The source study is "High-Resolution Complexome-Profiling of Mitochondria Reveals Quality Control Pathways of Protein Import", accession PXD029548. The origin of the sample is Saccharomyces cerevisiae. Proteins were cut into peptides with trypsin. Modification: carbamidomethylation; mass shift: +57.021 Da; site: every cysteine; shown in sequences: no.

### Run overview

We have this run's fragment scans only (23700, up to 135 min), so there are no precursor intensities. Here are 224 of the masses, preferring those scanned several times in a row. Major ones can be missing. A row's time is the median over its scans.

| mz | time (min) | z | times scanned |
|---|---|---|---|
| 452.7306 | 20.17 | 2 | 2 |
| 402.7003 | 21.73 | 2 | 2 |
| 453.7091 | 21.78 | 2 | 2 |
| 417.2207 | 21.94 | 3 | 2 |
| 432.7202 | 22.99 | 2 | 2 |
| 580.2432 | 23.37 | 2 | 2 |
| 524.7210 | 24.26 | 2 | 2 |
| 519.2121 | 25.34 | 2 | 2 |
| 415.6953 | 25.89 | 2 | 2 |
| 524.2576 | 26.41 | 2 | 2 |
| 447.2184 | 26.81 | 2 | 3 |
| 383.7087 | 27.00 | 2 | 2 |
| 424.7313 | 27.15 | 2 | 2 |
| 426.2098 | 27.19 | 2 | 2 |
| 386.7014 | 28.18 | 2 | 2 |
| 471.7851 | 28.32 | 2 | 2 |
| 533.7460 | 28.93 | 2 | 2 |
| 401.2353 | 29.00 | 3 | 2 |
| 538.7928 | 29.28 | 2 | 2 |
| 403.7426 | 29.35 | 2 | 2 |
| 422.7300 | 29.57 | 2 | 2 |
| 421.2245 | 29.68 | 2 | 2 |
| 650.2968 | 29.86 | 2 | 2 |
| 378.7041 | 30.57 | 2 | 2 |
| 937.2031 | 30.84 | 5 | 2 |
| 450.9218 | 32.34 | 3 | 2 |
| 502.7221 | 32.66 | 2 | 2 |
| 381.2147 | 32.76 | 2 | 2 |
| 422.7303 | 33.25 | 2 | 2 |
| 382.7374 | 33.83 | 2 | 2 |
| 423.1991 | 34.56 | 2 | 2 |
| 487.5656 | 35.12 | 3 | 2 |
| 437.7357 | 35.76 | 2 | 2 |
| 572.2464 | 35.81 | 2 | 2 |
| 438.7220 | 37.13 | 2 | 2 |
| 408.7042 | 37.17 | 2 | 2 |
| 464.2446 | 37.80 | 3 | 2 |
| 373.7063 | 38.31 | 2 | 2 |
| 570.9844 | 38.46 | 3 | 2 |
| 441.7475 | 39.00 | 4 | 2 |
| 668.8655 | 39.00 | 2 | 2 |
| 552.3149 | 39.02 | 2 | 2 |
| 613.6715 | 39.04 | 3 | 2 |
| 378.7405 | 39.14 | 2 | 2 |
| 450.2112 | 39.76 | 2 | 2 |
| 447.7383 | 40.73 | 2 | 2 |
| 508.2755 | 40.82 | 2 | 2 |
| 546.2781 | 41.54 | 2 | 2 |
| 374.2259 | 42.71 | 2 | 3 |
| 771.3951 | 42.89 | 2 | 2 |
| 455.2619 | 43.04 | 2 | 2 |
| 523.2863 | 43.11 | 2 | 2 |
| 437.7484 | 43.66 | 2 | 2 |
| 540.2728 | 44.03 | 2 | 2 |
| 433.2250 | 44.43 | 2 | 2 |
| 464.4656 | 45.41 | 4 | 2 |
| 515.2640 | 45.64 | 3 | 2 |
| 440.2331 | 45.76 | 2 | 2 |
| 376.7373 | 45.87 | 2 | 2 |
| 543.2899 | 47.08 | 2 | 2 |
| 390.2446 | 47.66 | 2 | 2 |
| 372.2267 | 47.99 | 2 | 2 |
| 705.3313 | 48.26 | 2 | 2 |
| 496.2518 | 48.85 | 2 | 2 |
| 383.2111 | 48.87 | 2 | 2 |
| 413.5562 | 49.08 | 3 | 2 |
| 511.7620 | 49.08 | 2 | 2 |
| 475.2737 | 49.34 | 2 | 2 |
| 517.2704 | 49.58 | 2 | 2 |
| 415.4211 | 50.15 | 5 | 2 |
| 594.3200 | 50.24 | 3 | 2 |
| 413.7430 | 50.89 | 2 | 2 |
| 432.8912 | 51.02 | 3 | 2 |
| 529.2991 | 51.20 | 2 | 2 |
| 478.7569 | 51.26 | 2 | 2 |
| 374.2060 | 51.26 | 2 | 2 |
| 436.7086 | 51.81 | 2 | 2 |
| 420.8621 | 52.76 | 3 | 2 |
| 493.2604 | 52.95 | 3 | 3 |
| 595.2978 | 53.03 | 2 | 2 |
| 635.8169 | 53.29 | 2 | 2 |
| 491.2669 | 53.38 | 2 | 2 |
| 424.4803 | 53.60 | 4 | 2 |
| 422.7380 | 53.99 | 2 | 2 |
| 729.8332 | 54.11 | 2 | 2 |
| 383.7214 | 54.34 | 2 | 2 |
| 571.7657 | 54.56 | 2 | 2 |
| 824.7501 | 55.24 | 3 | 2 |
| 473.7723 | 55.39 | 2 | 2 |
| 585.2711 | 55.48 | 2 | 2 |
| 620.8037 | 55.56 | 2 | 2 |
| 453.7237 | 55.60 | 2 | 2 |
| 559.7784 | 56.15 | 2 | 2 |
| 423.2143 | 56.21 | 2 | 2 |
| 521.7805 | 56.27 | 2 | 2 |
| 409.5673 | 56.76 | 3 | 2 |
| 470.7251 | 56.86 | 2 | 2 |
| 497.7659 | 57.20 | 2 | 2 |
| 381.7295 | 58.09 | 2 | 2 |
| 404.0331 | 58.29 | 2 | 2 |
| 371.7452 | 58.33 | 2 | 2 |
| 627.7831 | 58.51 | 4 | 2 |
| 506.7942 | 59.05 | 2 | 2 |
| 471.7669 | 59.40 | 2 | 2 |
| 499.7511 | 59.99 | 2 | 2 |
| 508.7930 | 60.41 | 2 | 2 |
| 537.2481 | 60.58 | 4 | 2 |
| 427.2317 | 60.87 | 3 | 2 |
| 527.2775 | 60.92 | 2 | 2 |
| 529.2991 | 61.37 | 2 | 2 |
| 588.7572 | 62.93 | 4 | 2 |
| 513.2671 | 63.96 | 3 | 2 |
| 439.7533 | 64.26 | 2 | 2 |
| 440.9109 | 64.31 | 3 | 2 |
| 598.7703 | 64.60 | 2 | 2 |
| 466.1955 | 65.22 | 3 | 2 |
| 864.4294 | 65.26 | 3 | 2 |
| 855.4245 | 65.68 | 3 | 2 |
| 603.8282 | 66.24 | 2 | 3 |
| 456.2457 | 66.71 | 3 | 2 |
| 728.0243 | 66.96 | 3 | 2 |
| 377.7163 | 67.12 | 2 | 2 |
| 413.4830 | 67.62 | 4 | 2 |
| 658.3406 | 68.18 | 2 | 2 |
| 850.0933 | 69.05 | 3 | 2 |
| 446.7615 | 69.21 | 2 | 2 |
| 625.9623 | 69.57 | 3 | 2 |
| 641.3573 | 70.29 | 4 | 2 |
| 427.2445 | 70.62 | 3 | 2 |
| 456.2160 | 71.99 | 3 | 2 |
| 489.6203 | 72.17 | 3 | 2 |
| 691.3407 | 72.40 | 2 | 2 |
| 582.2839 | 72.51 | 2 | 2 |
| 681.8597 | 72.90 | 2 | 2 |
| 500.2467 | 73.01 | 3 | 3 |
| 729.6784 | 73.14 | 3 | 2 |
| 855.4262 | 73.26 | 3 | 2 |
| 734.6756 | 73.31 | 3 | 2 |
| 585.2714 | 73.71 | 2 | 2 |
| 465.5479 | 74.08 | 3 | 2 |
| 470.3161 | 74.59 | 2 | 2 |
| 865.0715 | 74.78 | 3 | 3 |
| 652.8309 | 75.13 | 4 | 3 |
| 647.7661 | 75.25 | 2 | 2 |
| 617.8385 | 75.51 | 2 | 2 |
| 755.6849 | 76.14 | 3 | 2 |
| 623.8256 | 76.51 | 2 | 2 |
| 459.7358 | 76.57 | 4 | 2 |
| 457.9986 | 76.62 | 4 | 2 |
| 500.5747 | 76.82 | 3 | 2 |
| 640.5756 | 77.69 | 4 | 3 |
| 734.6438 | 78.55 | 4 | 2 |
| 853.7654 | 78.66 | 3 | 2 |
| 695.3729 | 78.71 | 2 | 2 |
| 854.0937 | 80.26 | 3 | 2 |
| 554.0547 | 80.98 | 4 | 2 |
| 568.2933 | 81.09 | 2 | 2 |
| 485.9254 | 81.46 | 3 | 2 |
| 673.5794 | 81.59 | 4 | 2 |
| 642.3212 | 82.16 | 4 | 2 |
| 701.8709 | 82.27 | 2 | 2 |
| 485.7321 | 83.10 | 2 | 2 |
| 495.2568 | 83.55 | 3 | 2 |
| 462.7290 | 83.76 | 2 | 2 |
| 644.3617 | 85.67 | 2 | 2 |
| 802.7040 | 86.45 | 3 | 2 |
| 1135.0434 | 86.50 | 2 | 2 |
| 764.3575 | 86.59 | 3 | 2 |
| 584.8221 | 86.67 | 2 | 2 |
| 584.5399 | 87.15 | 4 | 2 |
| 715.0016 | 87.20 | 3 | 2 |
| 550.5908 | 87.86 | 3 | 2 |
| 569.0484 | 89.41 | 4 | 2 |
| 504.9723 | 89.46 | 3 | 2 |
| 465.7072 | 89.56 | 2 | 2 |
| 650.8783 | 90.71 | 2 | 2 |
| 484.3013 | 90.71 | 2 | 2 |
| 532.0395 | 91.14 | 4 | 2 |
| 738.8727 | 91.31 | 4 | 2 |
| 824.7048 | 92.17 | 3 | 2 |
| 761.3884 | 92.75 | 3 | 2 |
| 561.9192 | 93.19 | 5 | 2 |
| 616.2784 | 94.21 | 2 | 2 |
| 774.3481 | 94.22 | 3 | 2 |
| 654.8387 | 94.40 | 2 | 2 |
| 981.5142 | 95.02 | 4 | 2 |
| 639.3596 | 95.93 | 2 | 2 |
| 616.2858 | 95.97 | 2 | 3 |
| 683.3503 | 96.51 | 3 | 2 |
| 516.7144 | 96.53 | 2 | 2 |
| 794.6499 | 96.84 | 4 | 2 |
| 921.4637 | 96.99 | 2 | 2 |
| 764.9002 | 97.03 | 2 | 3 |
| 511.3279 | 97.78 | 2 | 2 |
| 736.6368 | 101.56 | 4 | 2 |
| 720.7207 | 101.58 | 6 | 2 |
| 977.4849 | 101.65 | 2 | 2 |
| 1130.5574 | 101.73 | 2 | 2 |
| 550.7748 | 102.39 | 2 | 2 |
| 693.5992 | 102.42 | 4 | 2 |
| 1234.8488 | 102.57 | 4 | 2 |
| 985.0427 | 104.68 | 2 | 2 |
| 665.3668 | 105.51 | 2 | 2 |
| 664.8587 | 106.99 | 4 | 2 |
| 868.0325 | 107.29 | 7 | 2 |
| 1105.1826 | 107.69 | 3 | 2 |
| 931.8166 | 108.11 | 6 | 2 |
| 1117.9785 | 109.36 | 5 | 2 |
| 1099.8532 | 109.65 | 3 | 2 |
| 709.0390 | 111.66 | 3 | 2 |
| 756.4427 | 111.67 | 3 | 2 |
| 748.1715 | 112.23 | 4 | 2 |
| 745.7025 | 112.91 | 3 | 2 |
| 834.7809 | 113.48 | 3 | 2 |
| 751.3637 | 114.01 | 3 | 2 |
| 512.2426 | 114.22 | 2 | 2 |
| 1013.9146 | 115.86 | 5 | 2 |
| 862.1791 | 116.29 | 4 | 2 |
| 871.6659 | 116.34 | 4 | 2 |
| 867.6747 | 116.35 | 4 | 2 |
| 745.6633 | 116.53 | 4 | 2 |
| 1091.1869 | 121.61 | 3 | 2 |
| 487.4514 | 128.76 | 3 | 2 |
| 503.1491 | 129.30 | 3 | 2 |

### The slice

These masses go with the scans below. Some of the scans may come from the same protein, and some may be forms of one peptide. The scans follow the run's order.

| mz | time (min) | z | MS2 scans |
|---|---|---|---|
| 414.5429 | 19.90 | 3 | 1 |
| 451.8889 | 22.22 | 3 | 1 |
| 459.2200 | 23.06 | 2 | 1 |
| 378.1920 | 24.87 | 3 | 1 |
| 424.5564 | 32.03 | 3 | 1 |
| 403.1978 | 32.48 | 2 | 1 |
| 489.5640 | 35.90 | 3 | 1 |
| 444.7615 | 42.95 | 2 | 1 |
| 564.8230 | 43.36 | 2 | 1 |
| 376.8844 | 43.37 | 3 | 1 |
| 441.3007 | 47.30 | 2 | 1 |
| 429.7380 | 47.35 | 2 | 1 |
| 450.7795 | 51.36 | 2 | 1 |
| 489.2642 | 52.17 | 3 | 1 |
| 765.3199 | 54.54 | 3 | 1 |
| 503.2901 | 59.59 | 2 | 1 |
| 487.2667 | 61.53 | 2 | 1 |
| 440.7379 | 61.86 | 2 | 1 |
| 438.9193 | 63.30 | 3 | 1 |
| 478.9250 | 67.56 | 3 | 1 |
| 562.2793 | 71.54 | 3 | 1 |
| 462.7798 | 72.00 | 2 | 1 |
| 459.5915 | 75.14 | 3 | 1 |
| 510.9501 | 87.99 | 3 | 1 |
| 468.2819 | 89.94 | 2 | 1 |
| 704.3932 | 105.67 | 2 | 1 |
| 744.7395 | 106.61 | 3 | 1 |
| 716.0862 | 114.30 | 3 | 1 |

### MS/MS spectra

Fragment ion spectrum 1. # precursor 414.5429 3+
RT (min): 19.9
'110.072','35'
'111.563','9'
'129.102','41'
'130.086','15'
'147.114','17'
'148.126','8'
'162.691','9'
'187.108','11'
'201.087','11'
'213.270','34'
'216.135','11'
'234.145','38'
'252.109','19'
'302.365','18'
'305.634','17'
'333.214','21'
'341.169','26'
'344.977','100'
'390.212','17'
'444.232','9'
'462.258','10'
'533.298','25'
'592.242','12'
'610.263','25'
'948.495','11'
Explained peaks:
110.072: immonium H
129.102: y1-H2O
130.086: y1-NH3
147.114: y1
187.108: internal VS
201.087: internal AE
216.135: y2-H2O
234.145: y2
252.109: b2
305.634: b5 2+
333.214: y3
462.258: y4
533.298: y5
592.242: b5-H2O
610.263: b5
Proposed sequence: HNKDDVAEVSK (prob. 99%)

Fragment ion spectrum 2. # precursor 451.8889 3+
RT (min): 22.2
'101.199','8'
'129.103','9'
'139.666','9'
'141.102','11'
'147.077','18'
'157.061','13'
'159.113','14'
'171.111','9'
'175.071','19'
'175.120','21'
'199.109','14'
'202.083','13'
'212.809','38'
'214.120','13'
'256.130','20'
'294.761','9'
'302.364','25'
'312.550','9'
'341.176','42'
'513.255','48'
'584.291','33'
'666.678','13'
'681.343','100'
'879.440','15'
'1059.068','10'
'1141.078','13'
Explained peaks:
147.077: a2
157.061: b2-H2O
171.111: internal PT-CO
175.071: b2
175.120: y1
199.109: internal PT
202.083: internal NS
214.120: internal VN
256.130: b3-H2O
341.176: y7 2+
513.255: y5
584.291: y6
681.343: y7
879.440: y9
Proposed sequence: SSVNSPTPAGSGHR (prob. 90%)

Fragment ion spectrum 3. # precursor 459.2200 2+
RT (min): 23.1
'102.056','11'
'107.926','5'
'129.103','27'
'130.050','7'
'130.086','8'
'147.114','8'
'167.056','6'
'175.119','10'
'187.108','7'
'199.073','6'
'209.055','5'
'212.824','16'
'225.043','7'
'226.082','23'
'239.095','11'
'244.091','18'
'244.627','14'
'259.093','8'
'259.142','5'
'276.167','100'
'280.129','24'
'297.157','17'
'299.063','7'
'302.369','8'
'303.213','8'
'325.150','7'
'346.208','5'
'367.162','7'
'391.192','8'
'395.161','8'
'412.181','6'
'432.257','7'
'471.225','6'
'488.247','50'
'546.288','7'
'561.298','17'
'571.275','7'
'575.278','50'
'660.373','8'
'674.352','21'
Explained peaks:
102.056: a1
175.119: y1
187.108: internal VS
226.082: b2-H2O
244.091: b2
244.627: y4 2+
259.142: y2-NH3
276.167: y2
325.150: b3-H2O
391.192: y3
412.181: b4-H2O
471.225: y4-NH3
488.247: y4
575.278: y5
674.352: y6
Proposed sequence: ENVSPDTR (prob. 99%)

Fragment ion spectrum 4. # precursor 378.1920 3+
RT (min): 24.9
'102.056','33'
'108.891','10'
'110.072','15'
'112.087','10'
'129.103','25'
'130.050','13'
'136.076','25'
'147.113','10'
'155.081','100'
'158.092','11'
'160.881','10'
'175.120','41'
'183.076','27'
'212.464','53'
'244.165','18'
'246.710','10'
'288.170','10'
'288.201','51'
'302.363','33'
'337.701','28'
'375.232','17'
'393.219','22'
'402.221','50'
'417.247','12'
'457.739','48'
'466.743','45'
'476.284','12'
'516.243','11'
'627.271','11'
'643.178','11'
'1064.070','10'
Explained peaks:
102.056: a1
112.087: immonium R-NH3
158.092: y1-NH3
175.120: y1
183.076: b2-H2O
288.201: y2
337.701: y5 2+
393.219: y6-H2O 2+
402.221: y6 2+
417.247: y3
457.739: y7-H2O 2+
466.743: y7 2+
516.243: internal EERT
Proposed sequence: EAEERTELR (prob. 99%)

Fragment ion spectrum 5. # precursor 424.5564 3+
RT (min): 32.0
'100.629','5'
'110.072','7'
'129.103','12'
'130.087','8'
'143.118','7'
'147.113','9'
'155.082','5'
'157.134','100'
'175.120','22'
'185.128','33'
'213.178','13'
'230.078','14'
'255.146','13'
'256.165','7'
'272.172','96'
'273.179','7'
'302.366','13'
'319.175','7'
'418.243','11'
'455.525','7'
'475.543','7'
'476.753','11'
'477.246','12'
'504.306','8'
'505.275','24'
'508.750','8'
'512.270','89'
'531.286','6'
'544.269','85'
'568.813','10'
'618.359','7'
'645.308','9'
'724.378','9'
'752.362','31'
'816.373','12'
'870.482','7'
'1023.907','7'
Explained peaks:
157.134: a2
175.120: y1
185.128: b2
255.146: y2-NH3
256.165: b3
272.172: y2
476.753: y8-CH4SO 2+
508.750: y8 2+
512.270: y9-CH4SO 2+
544.269: y9 2+
645.308: y5
Proposed sequence: ALANTRPM(ox)EPR (prob. 99%)

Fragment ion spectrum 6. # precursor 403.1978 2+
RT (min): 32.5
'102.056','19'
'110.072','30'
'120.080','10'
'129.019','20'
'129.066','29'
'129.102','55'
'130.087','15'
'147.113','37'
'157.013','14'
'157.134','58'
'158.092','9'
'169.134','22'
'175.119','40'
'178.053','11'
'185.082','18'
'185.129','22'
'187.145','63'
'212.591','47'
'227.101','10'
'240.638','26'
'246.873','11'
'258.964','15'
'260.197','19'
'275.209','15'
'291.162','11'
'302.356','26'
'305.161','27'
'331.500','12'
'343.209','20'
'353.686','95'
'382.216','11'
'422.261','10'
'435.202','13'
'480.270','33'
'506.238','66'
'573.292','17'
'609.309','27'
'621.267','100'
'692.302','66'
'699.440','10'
Explained peaks:
102.056: immonium E
157.134: a2
158.092: y1-NH3
175.119: y1
185.129: b2
435.202: y3
506.238: y4
621.267: y5
692.302: y6
Proposed sequence: LADAMER (prob. 98%)

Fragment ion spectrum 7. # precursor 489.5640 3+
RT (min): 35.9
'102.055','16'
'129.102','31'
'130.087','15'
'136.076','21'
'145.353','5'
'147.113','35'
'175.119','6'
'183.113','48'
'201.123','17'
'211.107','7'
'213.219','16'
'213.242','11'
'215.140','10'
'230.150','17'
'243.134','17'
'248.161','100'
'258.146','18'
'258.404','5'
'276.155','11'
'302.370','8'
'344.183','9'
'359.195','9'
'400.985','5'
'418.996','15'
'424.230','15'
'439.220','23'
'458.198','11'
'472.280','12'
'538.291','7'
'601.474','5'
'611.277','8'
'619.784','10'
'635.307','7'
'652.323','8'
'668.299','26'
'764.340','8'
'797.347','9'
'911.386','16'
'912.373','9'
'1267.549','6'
Explained peaks:
102.055: a1
129.102: y1-H2O
130.087: y1-NH3
136.076: immonium Y
147.113: y1
201.123: a2
211.107: b2-H2O
258.146: a3
276.155: y2
424.230: b4-H2O
439.220: y3
458.198: internal GRED
538.291: y4
611.277: y10-NH3 2+
619.784: y10 2+
635.307: y5-NH3
652.323: y5
668.299: b6-H2O
764.340: y6-NH3
797.347: b7-H2O
911.386: b8-H2O
912.373: b8-NH3
Proposed sequence: EVGREDENVYEK (prob. 99%)

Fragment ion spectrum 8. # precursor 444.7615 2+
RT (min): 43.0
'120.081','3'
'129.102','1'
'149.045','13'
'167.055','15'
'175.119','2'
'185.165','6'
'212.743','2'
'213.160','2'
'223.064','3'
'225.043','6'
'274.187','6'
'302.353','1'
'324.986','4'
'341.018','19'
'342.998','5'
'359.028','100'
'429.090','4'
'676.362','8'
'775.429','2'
Explained peaks:
175.119: y1
185.165: a2
213.160: b2
274.187: y2
676.362: y6
775.429: y7
Proposed sequence: IVSTVDVR (prob. 90%)

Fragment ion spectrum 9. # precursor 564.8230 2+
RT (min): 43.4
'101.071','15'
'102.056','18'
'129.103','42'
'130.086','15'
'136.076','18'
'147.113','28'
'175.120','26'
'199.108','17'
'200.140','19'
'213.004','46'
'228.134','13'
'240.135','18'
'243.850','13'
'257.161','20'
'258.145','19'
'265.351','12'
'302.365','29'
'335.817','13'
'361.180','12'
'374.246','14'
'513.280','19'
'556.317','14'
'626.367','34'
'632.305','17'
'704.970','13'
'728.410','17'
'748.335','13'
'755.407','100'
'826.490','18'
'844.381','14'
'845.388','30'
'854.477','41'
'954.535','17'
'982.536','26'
Explained peaks:
101.071: immonium Q
102.056: immonium E
129.103: y1-H2O
130.086: y1-NH3
147.113: y1
200.140: internal VQ-CO
228.134: internal VQ
257.161: y2-H2O
258.145: y2-NH3
374.246: y3
513.280: b4
556.317: p-NH3 2+
626.367: b5
755.407: b6
854.477: b7
954.535: y8-H2O
982.536: b8
Proposed sequence: RQDLIEVQK (prob. 98%)

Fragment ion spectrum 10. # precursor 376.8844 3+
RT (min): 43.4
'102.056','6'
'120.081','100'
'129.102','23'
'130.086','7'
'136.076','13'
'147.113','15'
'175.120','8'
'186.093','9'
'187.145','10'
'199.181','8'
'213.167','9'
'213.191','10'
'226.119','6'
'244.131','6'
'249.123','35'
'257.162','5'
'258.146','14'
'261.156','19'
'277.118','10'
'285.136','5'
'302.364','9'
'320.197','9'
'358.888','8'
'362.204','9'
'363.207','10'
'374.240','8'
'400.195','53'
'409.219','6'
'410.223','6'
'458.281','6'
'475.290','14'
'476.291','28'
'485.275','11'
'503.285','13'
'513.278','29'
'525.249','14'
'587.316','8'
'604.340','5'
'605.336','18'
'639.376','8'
The same neutral mass as scan 9, at another charge and at about the same time. Recurring here: that scan's b4, y1 and y3.
Explained peaks:
102.056: immonium E
129.102: y1-H2O
130.086: y1-NH3
147.113: y1
257.162: y2-H2O
258.146: y2-NH3
374.240: y3
400.195: b3
485.275: y4-H2O
503.285: y4
513.278: b4
Proposed sequence: RQDLIEVQK (prob. 99%)

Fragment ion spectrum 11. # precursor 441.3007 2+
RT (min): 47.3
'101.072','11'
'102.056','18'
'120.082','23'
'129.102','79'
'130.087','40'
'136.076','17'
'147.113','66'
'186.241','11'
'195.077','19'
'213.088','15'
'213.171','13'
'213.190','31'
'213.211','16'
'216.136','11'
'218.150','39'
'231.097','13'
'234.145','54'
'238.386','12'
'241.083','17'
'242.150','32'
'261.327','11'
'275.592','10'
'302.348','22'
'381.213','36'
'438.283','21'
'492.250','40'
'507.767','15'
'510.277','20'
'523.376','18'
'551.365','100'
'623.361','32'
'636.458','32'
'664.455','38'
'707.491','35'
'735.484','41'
Explained peaks:
129.102: y1-H2O
130.087: y1-NH3
147.113: y1
218.150: y2
438.283: b4
523.376: a5
551.365: b5
636.458: a6
664.455: b6
707.491: a7
735.484: b7
Proposed sequence: RAPLLLAK (prob. 75%)

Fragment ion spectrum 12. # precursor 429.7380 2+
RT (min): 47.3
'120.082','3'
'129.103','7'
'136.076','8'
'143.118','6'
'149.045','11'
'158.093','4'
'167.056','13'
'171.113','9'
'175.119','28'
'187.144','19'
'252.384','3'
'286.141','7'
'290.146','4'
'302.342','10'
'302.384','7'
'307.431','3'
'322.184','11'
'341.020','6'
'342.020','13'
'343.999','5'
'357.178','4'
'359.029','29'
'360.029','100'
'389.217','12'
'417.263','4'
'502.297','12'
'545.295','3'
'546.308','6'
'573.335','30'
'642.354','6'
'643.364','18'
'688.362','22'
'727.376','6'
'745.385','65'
Explained peaks:
143.118: a2
158.093: y1-NH3
171.113: b2
175.119: y1
286.141: b3
290.146: y2
357.178: b4
389.217: y3
502.297: y4
573.335: y5
688.362: y6
727.376: y7-H2O
745.385: y7
Proposed sequence: IGDALVDR (prob. 99%)

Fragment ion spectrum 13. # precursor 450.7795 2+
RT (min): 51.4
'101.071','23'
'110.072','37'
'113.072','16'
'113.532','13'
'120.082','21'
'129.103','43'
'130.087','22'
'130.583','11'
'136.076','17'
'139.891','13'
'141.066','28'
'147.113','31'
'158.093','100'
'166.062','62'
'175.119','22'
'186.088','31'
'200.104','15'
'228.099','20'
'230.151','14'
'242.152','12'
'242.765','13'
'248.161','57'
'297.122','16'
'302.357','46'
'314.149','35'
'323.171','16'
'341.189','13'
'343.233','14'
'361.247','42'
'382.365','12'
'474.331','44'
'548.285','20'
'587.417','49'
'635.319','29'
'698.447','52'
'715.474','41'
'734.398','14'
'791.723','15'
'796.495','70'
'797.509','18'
Explained peaks:
101.071: immonium Q
129.103: y1-H2O
130.087: y1-NH3
147.113: y1
158.093: a2
186.088: b2
200.104: internal AQ
230.151: y2-H2O
242.152: internal QI
248.161: y2
297.122: b3-NH3
314.149: b3
343.233: y3-H2O
361.247: y3
474.331: y4
587.417: y5
698.447: y6-NH3
715.474: y6
Proposed sequence: NAQILLTK (prob. 98%)

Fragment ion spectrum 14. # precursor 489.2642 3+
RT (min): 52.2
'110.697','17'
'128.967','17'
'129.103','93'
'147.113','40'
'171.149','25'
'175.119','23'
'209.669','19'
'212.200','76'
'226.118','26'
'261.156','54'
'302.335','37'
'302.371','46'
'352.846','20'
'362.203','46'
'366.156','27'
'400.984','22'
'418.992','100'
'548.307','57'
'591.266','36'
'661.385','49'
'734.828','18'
Explained peaks:
129.103: y1-H2O
147.113: y1
261.156: y2
362.203: y3
366.156: b3
548.307: y5
591.266: b5
661.385: y6
Proposed sequence: NNHPQLTISVTNK (prob. 99%)

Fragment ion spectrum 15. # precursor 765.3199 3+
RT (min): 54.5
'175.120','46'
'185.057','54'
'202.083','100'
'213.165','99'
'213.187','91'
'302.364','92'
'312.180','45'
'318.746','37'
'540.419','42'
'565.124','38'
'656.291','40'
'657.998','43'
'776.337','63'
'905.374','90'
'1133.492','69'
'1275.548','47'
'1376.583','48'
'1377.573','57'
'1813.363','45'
Explained peaks:
175.120: y1
185.057: b2-NH3
202.083: b2
312.180: y2
776.337: y6
905.374: y7
1133.492: y9
1376.583: y11
Proposed sequence: SNEGESTNVDQDIEGDEYHR (prob. 90%)

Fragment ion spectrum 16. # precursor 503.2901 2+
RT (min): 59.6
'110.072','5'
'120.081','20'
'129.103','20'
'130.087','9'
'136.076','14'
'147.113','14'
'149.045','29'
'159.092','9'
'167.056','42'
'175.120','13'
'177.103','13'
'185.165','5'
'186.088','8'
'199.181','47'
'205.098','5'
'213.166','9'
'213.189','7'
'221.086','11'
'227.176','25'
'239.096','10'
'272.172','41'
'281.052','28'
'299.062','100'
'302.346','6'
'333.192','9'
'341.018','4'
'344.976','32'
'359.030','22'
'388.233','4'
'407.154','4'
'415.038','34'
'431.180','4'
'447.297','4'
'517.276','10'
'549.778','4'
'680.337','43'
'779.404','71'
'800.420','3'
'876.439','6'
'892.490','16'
Explained peaks:
136.076: immonium Y
175.120: y1
199.181: a2
227.176: b2
388.233: y3
407.154: internal YEN
517.276: y4
680.337: y5
779.404: y6
892.490: y7
Proposed sequence: ILVYENVR (prob. 99%)

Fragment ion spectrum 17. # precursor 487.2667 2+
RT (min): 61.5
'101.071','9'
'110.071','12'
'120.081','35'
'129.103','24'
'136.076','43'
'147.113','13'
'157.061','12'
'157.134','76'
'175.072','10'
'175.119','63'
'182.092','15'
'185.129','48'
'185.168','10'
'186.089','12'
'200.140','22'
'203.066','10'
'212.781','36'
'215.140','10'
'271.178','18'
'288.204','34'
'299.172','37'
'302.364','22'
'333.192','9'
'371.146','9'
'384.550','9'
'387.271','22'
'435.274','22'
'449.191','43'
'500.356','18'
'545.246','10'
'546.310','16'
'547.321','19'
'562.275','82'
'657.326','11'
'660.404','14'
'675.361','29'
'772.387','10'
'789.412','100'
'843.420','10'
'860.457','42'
Explained peaks:
157.134: a2
175.119: y1
185.129: b2
186.089: internal AN
271.178: a3
299.172: b3
449.191: y3
545.246: y4-NH3
562.275: y4
675.361: y5
772.387: y6-NH3
789.412: y6
843.420: y7-NH3
Proposed sequence: LANLLNCR (prob. 99%)

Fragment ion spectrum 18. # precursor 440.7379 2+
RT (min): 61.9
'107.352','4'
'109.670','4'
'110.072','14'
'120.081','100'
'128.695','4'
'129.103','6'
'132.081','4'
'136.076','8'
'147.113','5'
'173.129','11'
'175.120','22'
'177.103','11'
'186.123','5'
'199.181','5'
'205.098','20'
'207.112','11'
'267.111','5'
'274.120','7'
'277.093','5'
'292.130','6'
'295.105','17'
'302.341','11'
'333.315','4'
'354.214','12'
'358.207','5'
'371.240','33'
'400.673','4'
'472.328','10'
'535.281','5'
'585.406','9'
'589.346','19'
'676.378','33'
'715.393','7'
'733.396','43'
Explained peaks:
120.081: immonium F
175.120: y1
177.103: a2
205.098: b2
274.120: b3-H2O
292.130: b3
354.214: y3-NH3
371.240: y3
589.346: y5
676.378: y6
715.393: y7-H2O
733.396: y7
Proposed sequence: FGSFAPVR (prob. 99%)

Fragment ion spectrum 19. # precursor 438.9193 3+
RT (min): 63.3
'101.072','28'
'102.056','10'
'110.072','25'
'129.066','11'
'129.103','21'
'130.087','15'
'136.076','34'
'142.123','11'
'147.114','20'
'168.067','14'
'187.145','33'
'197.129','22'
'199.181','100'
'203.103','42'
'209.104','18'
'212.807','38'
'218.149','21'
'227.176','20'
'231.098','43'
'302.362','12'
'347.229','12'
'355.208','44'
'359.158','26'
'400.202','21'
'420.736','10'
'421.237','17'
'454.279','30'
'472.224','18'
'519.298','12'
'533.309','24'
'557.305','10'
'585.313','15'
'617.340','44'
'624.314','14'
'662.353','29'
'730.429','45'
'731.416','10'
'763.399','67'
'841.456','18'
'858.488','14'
Explained peaks:
101.072: immonium Q
102.056: immonium E
110.072: immonium H
129.103: y1-H2O
130.087: y1-NH3
136.076: immonium Y
147.114: y1
199.181: a2
203.103: internal TE-CO
209.104: internal HA
218.149: y2
227.176: b2
231.098: internal TE
355.208: y3
359.158: internal TEQ
421.237: y7-NH3 2+
454.279: y4
585.313: b5
617.340: y5
730.429: y6
841.456: y7-NH3
858.488: y7
Proposed sequence: LITEQLYVHAK (prob. 99%)

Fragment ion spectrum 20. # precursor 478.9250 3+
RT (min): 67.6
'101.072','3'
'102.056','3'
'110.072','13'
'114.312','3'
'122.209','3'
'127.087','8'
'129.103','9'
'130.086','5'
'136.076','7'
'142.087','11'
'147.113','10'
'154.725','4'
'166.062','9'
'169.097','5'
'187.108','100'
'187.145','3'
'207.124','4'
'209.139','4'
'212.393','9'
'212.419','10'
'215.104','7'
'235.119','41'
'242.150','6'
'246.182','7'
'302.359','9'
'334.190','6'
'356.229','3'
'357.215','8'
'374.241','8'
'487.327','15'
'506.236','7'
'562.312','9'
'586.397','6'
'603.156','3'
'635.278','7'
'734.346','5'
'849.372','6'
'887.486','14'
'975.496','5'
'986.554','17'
Explained peaks:
101.072: immonium Q
102.056: immonium E
110.072: immonium H
129.103: y1-H2O
130.086: y1-NH3
147.113: y1
187.108: a2
207.124: internal PH-CO
215.104: b2
235.119: internal PH
242.150: internal IQ
246.182: y2
334.190: internal VPH
356.229: y3-H2O
357.215: y3-NH3
374.241: y3
487.327: y4
506.236: internal PHVGD
562.312: y10 2+
586.397: y5
635.278: internal PHVGDE
849.372: b8
887.486: y8
986.554: y9
Proposed sequence: DVPHVGDEVIQVK (prob. 99%)

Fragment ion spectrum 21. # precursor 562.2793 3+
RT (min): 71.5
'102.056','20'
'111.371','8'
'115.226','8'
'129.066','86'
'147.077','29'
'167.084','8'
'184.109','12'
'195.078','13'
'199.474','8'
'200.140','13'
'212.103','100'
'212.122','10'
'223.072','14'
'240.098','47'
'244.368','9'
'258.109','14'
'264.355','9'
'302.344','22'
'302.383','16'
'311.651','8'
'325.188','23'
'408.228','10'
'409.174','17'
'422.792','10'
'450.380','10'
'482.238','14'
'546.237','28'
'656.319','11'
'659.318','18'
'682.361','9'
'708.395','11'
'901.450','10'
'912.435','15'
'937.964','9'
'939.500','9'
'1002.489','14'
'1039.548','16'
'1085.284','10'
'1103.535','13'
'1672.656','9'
Explained peaks:
102.056: a1
240.098: b2-H2O
258.109: b2
325.188: internal PNI
409.174: y3
482.238: y4-CH4SO
546.237: y4
659.318: y5
901.450: y7
1002.489: y8
1039.548: y9-CH4SO
1103.535: y9
Proposed sequence: EQPNITTEILHM(ox)DK (prob. 99%)

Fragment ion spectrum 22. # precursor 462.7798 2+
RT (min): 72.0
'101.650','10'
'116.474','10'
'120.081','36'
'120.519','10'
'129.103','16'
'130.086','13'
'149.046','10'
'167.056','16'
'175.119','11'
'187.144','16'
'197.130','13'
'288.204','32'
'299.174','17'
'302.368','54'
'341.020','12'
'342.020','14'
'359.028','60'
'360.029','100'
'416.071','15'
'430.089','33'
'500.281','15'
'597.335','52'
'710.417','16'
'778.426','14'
Explained peaks:
175.119: y1
187.144: a2
197.130: b2-H2O
288.204: y2
299.174: y5 2+
500.281: y4
597.335: y5
710.417: y6
Proposed sequence: ITLPPDLR (prob. 99%)

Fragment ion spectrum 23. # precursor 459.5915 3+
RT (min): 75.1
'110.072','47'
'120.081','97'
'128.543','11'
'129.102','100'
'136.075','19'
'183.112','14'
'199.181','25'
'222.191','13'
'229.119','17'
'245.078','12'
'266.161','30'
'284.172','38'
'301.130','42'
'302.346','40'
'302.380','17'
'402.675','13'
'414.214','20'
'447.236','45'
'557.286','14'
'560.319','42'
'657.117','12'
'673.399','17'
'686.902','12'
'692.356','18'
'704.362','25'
Explained peaks:
110.072: immonium H
120.081: immonium F
129.102: y1-H2O
136.075: immonium Y
183.112: b2-NH3
229.119: internal LD
245.078: internal DE
266.161: y2-H2O
284.172: y2
301.130: internal YH
414.214: internal IYH
447.236: y3
560.319: y4
673.399: y5
704.362: b6
Proposed sequence: AKLDEFLIYHK (prob. 99%)

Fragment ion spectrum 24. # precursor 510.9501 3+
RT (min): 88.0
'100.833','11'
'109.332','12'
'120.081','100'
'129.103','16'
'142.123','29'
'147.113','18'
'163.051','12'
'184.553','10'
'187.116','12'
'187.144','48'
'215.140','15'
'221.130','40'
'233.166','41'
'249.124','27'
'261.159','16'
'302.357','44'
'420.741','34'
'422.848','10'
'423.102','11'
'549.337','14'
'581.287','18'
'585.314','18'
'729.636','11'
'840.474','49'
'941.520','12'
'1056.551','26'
Explained peaks:
120.081: immonium F
129.103: y1-H2O
147.113: y1
187.144: a2
215.140: b2
221.130: internal TF-CO
233.166: internal FL-CO
249.124: internal TF
261.159: internal FL
420.741: y8 2+
549.337: y5
581.287: internal PGHAAF
585.314: y11 2+
840.474: y8
941.520: y9
1056.551: y10
Proposed sequence: ITFLDTPGHAAFLK (prob. 99%)

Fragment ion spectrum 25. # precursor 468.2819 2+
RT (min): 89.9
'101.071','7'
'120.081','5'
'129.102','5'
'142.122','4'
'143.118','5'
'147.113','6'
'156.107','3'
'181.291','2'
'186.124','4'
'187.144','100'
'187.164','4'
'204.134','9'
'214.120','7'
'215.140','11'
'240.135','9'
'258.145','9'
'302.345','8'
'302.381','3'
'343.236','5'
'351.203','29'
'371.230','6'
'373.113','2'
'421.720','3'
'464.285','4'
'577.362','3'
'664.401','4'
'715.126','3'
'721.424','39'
Explained peaks:
120.081: immonium F
129.102: y1-H2O
147.113: y1
186.124: y2-H2O
187.144: a2
204.134: y2
215.140: b2
240.135: internal LGS-H2O
258.145: internal LGS
351.203: y3
371.230: internal LGSL
464.285: y4
577.362: y5
664.401: y6
721.424: y7
Proposed sequence: TLGSLIFGK (prob. 99%)

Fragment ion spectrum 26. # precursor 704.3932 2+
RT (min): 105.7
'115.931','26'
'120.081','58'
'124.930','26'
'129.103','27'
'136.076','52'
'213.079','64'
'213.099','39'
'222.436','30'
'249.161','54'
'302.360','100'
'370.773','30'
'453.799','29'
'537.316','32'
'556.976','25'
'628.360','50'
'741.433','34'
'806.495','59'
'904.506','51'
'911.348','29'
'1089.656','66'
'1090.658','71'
Explained peaks:
136.076: immonium Y
249.161: a2
628.360: y5
741.433: y6
904.506: y7
Proposed sequence: LYNIYLPWAVR (prob. 80%)

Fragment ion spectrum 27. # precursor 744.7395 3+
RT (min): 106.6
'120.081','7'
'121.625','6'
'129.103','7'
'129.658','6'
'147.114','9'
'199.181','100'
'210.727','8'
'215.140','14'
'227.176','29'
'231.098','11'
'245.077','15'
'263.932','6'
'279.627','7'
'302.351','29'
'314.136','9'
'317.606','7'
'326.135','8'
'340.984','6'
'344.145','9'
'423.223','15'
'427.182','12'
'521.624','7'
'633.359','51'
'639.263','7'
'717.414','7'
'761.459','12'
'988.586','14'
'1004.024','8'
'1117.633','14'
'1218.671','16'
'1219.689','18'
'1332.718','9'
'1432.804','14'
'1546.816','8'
Explained peaks:
120.081: immonium F
129.103: y1-H2O
147.114: y1
199.181: a2
215.140: internal TL
227.176: b2
231.098: internal TE
245.077: internal ED
326.135: internal EDV-H2O
344.145: internal EDV
423.223: y3
633.359: y5
761.459: y6
988.586: y8
1117.633: y9
1218.671: y10
1432.804: y12
Proposed sequence: LIEDVTETLTENLKPIFEK (prob. 99%)

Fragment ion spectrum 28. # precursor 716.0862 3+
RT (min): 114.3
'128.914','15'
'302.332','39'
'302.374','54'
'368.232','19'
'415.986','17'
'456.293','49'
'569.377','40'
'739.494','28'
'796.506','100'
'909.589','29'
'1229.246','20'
Explained peaks:
368.232: y3-NH3
456.293: y4
569.377: y5
796.506: y8
909.589: y9
Proposed sequence: ALEGANLGVPMAILGGILAPLR (prob. 60%)

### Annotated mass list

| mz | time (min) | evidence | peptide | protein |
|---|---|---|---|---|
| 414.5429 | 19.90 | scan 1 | HNKDDVAEVSK | IFM1 |
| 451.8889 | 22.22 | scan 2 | SSVNSPTPAGSGHR | SPO14 |
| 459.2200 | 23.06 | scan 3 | ENVSPDTR | COQ4 |
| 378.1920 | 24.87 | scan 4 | EAEERTELR | COQ4 |
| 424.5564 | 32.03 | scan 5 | ALANTRPM(ox)EPR | COQ4 |
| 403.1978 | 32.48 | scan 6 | LADAMER | COQ4 |
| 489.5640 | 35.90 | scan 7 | EVGREDENVYEK | SPO14 |
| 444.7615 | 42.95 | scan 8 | IVSTVDVR | IFM1 |
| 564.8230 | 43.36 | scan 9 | RQDLIEVQK | IFM1 |
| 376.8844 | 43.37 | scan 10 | RQDLIEVQK | IFM1 |
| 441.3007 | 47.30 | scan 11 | RAPLLLAK (uncertain) | SPO14, if the peptide is right |
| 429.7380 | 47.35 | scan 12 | IGDALVDR | SPO14 |
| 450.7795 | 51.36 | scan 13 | NAQILLTK | MRP13 |
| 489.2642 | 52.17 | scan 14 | NNHPQLTISVTNK | AI4 |
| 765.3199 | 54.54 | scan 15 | SNEGESTNVDQDIEGDEYHR | SPO14 |
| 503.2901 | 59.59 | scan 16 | ILVYENVR | IFM1 |
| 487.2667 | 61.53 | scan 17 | LANLLNCR | IFM1 |
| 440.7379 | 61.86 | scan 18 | FGSFAPVR | SPO14 |
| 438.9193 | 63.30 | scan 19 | LITEQLYVHAK | SPO14 |
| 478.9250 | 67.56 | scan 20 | DVPHVGDEVIQVK | IFM1 |
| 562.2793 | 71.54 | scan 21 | EQPNITTEILHM(ox)DK | COQ4 |
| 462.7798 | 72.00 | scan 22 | ITLPPDLR | COQ4 |
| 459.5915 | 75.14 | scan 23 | AKLDEFLIYHK | MRP13 |
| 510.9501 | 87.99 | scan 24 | ITFLDTPGHAAFLK | IFM1 |
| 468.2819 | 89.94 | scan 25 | TLGSLIFGK | COQ4 |
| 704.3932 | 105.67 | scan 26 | LYNIYLPWAVR (uncertain) | COQ4, if the peptide is right |
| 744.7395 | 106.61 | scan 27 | LIEDVTETLTENLKPIFEK | IFM1 |
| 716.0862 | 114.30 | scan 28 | ALEGANLGVPMAILGGILAPLR (uncertain) | COQ4, if the peptide is right |

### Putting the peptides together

- Scans 1, 8, 9, 10, 16, 17, 20, 24 and 27: 8 peptides of Translation initiation factor IF-2, mitochondrial (IFM1, P25038). These scans cover residues 71-78, 196-209, 397-409, 421-429, 555-573, 575-582, 633-643 and 664-671 of its 676 residues.
- Scans 2, 7, 12, 15, 18 and 19: 6 peptides of Phospholipase D1 (SPO14, P36126). These scans cover residues 175-188, 672-679, 996-1003, 1088-1098, 1253-1264 and 1456-1475 of its 1683 residues. Scan 11 may belong here too.
- Scans 3, 4, 5, 6, 21, 22 and 25: 7 peptides of Ubiquinone biosynthesis protein COQ4, mitochondrial (COQ4, O13525). These scans cover residues 31-39, 43-49, 62-70, 73-83, 148-161, 181-188 and 301-308 of its 335 residues. Scans 26 and 28 may belong here too.
- Scans 13 and 23: 2 peptides of Small ribosomal subunit protein mS27 (MRP13, P12686). These scans cover residues 46-56 and 70-77 of its 339 residues.